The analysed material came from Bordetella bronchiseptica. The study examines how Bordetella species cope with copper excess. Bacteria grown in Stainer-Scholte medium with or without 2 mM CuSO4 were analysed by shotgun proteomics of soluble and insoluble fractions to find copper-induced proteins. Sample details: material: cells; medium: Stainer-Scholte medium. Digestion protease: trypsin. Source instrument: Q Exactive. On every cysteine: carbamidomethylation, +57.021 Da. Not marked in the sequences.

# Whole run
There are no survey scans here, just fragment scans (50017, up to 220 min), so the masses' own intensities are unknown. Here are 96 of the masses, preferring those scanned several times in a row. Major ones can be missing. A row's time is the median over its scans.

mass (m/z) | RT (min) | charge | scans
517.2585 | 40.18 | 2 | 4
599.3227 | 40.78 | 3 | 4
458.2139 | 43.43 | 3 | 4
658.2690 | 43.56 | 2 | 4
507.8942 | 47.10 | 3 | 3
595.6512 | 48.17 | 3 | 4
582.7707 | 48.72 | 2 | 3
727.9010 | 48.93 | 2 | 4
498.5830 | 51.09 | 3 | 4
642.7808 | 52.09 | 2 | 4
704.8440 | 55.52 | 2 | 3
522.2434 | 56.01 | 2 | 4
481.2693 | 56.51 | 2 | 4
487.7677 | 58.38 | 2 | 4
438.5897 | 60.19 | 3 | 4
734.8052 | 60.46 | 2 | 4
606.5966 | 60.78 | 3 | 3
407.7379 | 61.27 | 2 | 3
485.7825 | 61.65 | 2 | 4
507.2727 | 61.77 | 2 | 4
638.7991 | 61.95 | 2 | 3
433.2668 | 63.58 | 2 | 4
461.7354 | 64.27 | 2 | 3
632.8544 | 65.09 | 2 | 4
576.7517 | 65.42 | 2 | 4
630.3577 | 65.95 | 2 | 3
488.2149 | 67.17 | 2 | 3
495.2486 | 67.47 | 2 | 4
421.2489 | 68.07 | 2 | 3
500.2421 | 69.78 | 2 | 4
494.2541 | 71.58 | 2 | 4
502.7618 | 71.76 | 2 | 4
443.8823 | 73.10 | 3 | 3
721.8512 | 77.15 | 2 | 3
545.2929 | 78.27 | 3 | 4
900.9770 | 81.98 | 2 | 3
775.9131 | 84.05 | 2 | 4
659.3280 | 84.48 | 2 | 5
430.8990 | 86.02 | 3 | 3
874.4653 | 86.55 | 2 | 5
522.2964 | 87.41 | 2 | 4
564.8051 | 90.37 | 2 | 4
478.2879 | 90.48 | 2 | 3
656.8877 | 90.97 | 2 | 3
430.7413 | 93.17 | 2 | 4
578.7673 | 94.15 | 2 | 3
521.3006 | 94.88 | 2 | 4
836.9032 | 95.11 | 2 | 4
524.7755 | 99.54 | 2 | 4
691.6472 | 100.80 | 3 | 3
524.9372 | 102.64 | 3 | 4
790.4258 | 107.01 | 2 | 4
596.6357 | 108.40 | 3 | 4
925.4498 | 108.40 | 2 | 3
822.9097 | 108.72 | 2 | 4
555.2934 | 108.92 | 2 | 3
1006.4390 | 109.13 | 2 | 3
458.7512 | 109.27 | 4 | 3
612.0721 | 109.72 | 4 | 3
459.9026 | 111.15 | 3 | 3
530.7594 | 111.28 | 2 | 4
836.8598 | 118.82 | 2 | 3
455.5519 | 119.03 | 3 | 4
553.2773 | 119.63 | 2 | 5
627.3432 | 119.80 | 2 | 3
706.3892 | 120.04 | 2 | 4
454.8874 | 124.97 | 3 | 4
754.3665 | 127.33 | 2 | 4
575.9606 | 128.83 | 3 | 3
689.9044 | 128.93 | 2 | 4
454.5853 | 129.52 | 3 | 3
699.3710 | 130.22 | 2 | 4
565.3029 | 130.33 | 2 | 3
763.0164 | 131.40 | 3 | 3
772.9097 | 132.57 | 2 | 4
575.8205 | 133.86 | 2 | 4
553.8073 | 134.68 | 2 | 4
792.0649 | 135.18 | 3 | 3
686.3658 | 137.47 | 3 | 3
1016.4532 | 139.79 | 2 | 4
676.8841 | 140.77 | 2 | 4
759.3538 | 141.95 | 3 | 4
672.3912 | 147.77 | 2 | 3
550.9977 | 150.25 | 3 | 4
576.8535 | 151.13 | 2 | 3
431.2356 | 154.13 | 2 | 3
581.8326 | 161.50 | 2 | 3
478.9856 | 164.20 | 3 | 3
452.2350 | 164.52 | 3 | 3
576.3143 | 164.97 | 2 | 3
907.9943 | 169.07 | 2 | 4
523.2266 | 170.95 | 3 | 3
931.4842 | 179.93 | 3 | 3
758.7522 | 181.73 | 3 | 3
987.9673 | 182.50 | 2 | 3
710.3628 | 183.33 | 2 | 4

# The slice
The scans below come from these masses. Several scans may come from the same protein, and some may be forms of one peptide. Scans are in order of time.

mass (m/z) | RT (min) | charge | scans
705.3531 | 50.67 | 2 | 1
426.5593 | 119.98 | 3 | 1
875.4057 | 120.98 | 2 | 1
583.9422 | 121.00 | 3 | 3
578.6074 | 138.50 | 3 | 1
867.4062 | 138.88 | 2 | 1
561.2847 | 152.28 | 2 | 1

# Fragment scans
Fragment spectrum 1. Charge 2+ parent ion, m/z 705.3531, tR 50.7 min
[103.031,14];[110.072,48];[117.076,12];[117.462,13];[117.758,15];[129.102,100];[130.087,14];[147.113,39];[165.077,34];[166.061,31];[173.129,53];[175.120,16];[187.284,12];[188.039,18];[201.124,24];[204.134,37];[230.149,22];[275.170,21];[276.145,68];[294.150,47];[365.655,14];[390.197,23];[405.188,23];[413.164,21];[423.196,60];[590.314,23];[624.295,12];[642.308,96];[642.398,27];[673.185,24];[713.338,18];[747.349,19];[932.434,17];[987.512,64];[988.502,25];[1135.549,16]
Assigned peaks:
- 110.07: H immonium
- 129.10: y1-H2O
- 130.09: y1-NH3
- 147.11: y1
- 166.06: b1
- 173.13: internal-SL-CO
- 201.12: internal-SL
- 204.13: y2
- 275.17: y3
- 276.15: b2-H2O
- 390.20: y4
- 405.19: b3-H2O
- 423.20: b3
- 590.31: y6
- 987.51: y10
- 1135.55: b10
Leading candidate: [Formyl]-HKEPNSVSLDAGK - 90%
From: Copper-binding protein, plastocyanin/azurin family (L490_4405, A0ABR4RLE9)

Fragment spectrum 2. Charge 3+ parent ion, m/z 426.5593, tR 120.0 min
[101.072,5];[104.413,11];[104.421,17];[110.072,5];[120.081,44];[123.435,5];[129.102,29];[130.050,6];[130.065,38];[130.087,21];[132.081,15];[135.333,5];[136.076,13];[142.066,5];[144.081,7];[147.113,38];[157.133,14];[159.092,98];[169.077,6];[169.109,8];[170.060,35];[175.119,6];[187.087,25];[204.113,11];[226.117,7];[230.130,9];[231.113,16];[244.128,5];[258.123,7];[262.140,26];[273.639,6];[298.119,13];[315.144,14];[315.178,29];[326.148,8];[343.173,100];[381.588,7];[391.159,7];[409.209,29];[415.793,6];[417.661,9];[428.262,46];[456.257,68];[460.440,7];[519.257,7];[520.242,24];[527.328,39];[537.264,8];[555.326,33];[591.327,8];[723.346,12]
Assigned peaks:
- 101.07: Q immonium
- 120.08: F immonium
- 129.10: y1-H2O
- 130.09: y1-NH3
- 147.11: y1
- 159.09: W immonium
- 244.13: y2-H2O
- 262.14: y2
- 315.14: internal-WQ
- 315.18: a3
- 326.15: b3-NH3
- 343.17: b3
- 391.16: internal-QFD
- 409.21: y3
- 428.26: a4
- 456.26: b4
- 519.26: y4-H2O
- 520.24: y4-NH3
- 527.33: a5
- 537.26: y4
- 555.33: b5
- 723.35: y5
Leading candidate: RGEIVWQFDK - 99%
From: Copper-binding protein, plastocyanin/azurin family (L490_4405, A0ABR4RLE9)

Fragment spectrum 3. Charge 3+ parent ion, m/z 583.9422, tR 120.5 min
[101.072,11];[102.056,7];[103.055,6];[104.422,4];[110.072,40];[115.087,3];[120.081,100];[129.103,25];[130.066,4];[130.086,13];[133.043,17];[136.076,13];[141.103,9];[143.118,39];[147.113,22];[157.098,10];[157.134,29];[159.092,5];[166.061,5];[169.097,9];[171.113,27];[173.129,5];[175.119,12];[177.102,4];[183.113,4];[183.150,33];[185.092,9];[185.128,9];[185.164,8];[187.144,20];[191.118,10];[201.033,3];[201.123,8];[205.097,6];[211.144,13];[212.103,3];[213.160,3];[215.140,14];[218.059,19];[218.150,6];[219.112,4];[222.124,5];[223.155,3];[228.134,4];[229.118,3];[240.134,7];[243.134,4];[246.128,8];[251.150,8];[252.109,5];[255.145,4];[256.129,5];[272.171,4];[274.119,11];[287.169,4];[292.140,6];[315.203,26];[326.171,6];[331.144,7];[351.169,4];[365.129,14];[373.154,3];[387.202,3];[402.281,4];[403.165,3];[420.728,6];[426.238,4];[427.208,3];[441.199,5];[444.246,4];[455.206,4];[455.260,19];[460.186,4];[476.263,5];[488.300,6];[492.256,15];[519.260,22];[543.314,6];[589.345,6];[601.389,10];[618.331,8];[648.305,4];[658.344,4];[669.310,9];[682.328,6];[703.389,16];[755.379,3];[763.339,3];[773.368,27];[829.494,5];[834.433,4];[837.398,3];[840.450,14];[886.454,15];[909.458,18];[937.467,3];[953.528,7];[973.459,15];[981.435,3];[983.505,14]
Assigned peaks:
- 102.06: E immonium
- 110.07: H immonium
- 120.08: F immonium
- 129.10: y1-H2O
- 130.09: y1-NH3
- 133.04: C(cam) immonium
- 136.08: Y immonium
- 143.12: a2
- 147.11: y1
- 171.11: b2
- 292.14: internal-PGH
- 331.14: internal-GCL
- 351.17: y3
- 365.13: internal-FGC
- 373.15: internal-PAGM[Oxidation]
- 403.17: internal-CLE
- 455.21: internal-PGHY
- 455.26: y5-CH4SO
- 460.19: internal-GCLE
- 519.26: y5
- 682.33: y6
- 909.46: y9-CH4SO
- 973.46: y9
Leading candidate: VAFGCLEPGHYPAGM[Oxidation]K - 90%
From: Copper-binding protein, plastocyanin/azurin family (L490_4405, A0ABR4RLE9)
Further peaks fit a co-eluting peptide: RLAFLLDSSESEVRK (3+), giving y3 402.28, b4 488.30, b7 829.49, y7 834.43

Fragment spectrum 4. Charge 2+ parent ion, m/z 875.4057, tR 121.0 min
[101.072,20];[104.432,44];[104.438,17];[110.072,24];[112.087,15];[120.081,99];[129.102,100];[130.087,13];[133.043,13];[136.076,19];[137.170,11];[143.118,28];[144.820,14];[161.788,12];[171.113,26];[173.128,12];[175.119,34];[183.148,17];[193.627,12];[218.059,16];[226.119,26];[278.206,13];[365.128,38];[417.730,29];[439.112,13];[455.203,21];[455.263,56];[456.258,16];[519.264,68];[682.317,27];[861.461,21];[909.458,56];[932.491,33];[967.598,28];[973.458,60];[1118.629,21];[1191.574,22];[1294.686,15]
The same neutral mass as scan 3, at another charge. Recurring here: scan 3's b2, y5, y6 and y9.
Assigned peaks:
- 110.07: H immonium
- 120.08: F immonium
- 129.10: y1-H2O
- 130.09: y1-NH3
- 133.04: C(cam) immonium
- 136.08: Y immonium
- 143.12: a2
- 171.11: b2
- 226.12: internal-PAG
- 365.13: internal-FGC
- 455.20: internal-PGHY
- 455.26: y5-CH4SO
- 519.26: y5
- 682.32: y6
- 909.46: y9-CH4SO
- 973.46: y9
Leading candidate: VAFGCLEPGHYPAGM[Oxidation]K - 90%
From: Copper-binding protein, plastocyanin/azurin family (L490_4405, A0ABR4RLE9)

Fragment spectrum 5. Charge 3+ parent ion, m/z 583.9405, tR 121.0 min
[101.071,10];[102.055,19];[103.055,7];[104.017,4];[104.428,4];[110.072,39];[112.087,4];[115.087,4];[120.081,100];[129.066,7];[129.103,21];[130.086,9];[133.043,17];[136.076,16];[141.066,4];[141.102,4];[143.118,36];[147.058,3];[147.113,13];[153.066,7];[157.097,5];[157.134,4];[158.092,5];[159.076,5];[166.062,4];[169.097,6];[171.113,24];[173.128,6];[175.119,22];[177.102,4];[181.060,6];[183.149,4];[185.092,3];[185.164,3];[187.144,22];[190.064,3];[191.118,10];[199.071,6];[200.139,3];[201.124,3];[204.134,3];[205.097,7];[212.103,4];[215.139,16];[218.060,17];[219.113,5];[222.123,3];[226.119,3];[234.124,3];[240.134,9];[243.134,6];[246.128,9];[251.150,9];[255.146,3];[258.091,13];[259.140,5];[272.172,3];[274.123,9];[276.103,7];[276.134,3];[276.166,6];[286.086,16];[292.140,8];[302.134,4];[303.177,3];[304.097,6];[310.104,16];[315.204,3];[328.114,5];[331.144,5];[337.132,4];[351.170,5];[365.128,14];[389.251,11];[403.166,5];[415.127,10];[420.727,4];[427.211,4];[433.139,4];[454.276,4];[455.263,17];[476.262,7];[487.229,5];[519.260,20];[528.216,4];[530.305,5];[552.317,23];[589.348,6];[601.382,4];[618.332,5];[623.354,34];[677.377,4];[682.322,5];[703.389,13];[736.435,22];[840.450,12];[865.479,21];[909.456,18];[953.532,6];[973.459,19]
Same neutral mass as scan 4, at another charge and at about the same time. The peaks in common include scan 4's b2, y5, y6 and y9.
Assigned peaks:
- 102.06: E immonium
- 110.07: H immonium
- 120.08: F immonium
- 129.10: y1-H2O
- 130.09: y1-NH3
- 133.04: C(cam) immonium
- 136.08: Y immonium
- 143.12: a2
- 147.11: y1
- 171.11: b2
- 226.12: internal-PAG
- 276.10: internal-AGM[Oxidation]
- 276.13: internal-AFG
- 292.14: internal-PGH
- 331.14: internal-GCL
- 351.17: y3
- 365.13: internal-FGC
- 403.17: internal-CLE
- 455.26: y5-CH4SO
- 487.23: y9 2+
- 519.26: y5
- 682.32: y6
- 909.46: y9-CH4SO
- 973.46: y9
Leading candidate: VAFGCLEPGHYPAGM[Oxidation]K - 90%
From: Copper-binding protein, plastocyanin/azurin family (L490_4405, A0ABR4RLE9)

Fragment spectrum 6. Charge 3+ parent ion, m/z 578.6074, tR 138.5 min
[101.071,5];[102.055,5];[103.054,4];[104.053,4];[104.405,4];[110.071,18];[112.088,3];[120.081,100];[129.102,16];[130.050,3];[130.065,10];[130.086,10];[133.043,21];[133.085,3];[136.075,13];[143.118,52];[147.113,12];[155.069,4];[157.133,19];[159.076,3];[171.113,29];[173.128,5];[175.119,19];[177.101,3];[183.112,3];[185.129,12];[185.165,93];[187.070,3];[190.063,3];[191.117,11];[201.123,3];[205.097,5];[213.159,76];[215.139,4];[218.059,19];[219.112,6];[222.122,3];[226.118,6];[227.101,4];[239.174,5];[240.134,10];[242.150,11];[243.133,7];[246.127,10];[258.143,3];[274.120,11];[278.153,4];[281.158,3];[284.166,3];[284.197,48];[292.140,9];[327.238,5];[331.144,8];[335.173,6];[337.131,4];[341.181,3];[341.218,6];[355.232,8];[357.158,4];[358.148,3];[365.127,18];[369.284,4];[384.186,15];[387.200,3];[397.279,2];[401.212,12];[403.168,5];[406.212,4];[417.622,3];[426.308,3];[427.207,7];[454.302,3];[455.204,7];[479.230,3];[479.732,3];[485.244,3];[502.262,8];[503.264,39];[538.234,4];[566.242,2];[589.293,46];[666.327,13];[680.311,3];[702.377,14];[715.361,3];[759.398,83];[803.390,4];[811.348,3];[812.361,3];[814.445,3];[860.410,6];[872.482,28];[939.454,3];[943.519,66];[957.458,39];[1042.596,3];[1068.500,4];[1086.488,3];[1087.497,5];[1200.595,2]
Relative to scan 4, the neutral mass is about 16.00 Da lighter. Shared peaks include scan 4's b2. Shifted by that mass: scan 4's y5 to 503.26, y6 to 666.33, y9 to 957.46.
Assigned peaks:
- 102.06: E immonium
- 104.05: M immonium
- 110.07: H immonium
- 120.08: F immonium
- 129.10: y1-H2O
- 130.09: y1-NH3
- 133.04: C(cam) immonium
- 136.08: Y immonium
- 143.12: a2
- 147.11: y1
- 171.11: b2
- 226.12: internal-PAG
- 278.15: y2
- 292.14: internal-PGH
- 331.14: internal-GCL
- 335.17: y3
- 357.16: internal-PAGM
- 358.15: internal-GHY
- 365.13: internal-FGC
- 406.21: y4
- 455.20: internal-PGHY
- 479.23: y9 2+
- 479.73: y9 2+ isotope
- 503.26: y5
- 666.33: y6
- 680.31: y12 2+
- 803.39: y7
- 860.41: y8
- 957.46: y9
- 1068.50: b10
- 1086.49: y10
Leading candidate: VAFGCLEPGHYPAGMK - 99%
From: Copper-binding protein, plastocyanin/azurin family (L490_4405, A0ABR4RLE9)

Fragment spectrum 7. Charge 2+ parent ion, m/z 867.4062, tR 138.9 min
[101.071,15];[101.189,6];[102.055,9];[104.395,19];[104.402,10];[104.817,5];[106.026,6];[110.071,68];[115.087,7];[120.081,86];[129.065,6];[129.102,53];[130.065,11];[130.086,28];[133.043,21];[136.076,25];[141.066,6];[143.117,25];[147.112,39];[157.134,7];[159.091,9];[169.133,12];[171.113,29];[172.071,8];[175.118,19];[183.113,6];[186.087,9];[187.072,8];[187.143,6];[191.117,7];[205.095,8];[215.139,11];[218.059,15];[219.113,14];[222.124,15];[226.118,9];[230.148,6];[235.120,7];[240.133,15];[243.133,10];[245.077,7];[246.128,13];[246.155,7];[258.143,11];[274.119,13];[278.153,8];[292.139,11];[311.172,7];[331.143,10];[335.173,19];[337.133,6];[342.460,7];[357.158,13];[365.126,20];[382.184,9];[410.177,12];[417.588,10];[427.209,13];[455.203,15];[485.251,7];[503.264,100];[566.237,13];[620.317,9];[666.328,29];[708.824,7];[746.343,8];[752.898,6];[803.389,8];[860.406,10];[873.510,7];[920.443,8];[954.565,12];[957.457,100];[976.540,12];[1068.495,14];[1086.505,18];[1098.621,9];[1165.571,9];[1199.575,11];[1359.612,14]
The same neutral mass as scan 6, in a different charge state and at about the same time. Recurring here: scan 6's y2, y3, y5, y6, y7, y8, y9 and y10.
Assigned peaks:
- 101.07: internal-AG-CO
- 102.06: E immonium
- 110.07: H immonium
- 120.08: F immonium
- 129.07: internal-AG
- 129.10: y1-H2O
- 130.09: y1-NH3
- 133.04: C(cam) immonium
- 136.08: Y immonium
- 143.12: a2
- 147.11: y1
- 171.11: b2
- 191.12: internal-AF-CO
- 205.10: internal-FG
- 215.14: internal-LE-CO
- 218.06: internal-GC
- 219.11: internal-AF
- 226.12: internal-PAG
- 243.13: internal-LE
- 278.15: y2
- 292.14: internal-PGH
- 331.14: internal-GCL
- 335.17: y3
- 357.16: internal-PAGM
- 365.13: internal-FGC
- 455.20: internal-PGHY
- 503.26: y5
- 666.33: y6
- 708.82: y13 2+
- 803.39: y7
- 860.41: y8
- 957.46: y9
- 1068.50: b10
- 1086.51: y10
- 1199.58: y11
- 1359.61: y12
Leading candidate: VAFGCLEPGHYPAGMK - 99%
From: Copper-binding protein, plastocyanin/azurin family (L490_4405, A0ABR4RLE9)

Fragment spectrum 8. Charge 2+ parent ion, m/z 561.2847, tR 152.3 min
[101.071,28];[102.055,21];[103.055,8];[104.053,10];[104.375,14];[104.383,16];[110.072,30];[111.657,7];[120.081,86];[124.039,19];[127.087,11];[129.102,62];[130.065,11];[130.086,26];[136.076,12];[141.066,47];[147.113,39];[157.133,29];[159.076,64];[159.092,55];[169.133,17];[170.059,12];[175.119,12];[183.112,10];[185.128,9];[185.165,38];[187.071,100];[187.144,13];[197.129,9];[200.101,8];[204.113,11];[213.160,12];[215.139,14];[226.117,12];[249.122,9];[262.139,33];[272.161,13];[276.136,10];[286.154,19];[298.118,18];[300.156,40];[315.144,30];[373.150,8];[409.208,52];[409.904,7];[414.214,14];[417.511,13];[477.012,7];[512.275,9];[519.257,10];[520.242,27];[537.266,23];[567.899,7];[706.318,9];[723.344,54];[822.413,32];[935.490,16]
Compared with scan 2, this peptide measures about 156.10 Da lighter. Recurring here: that scan's y1, y2, y3, y4 and y5. Moved by the same mass: that scan's b3 to 187.07 (b2 here), b4 to 300.16 (b3 here).
Assigned peaks:
- 101.07: Q immonium
- 102.06: E immonium
- 120.08: F immonium
- 129.10: y1-H2O
- 130.09: y1-NH3
- 147.11: y1
- 159.08: a2
- 159.09: W immonium
- 185.17: internal-IV-CO
- 187.07: b2
- 213.16: internal-IV
- 262.14: y2
- 272.16: a3
- 276.14: internal-QF
- 286.15: internal-VW
- 300.16: b3
- 315.14: internal-WQ
- 409.21: y3
- 414.21: internal-VWQ
- 519.26: y4-H2O
- 520.24: y4-NH3
- 537.27: y4
- 706.32: y5-NH3
- 723.34: y5
- 822.41: y6
- 935.49: y7
Leading candidate: GEIVWQFDK - 99%
From: Copper-binding protein, plastocyanin/azurin family (L490_4405, A0ABR4RLE9)

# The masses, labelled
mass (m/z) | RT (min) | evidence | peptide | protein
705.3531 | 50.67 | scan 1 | [Formyl]-HKEPNSVSLDAGK | Copper-binding protein, plastocyanin/azurin family (A0ABR4RLE9)
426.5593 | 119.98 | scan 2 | RGEIVWQFDK | Copper-binding protein, plastocyanin/azurin family (A0ABR4RLE9)
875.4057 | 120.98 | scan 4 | VAFGCLEPGHYPAGM[Oxidation]K | Copper-binding protein, plastocyanin/azurin family (A0ABR4RLE9)
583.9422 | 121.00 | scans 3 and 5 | VAFGCLEPGHYPAGM[Oxidation]K | Copper-binding protein, plastocyanin/azurin family (A0ABR4RLE9)
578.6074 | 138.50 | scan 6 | VAFGCLEPGHYPAGMK | Copper-binding protein, plastocyanin/azurin family (A0ABR4RLE9)
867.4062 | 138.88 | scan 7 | VAFGCLEPGHYPAGMK | Copper-binding protein, plastocyanin/azurin family (A0ABR4RLE9)
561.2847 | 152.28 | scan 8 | GEIVWQFDK | Copper-binding protein, plastocyanin/azurin family (A0ABR4RLE9)

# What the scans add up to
- Scans 1, 2, 3, 4, 5, 6, 7 and 8: 4 peptides of Copper-binding protein, plastocyanin/azurin family (L490_4405, A0ABR4RLE9). These scans cover residues 113-135 and 139-154 of its 160 residues.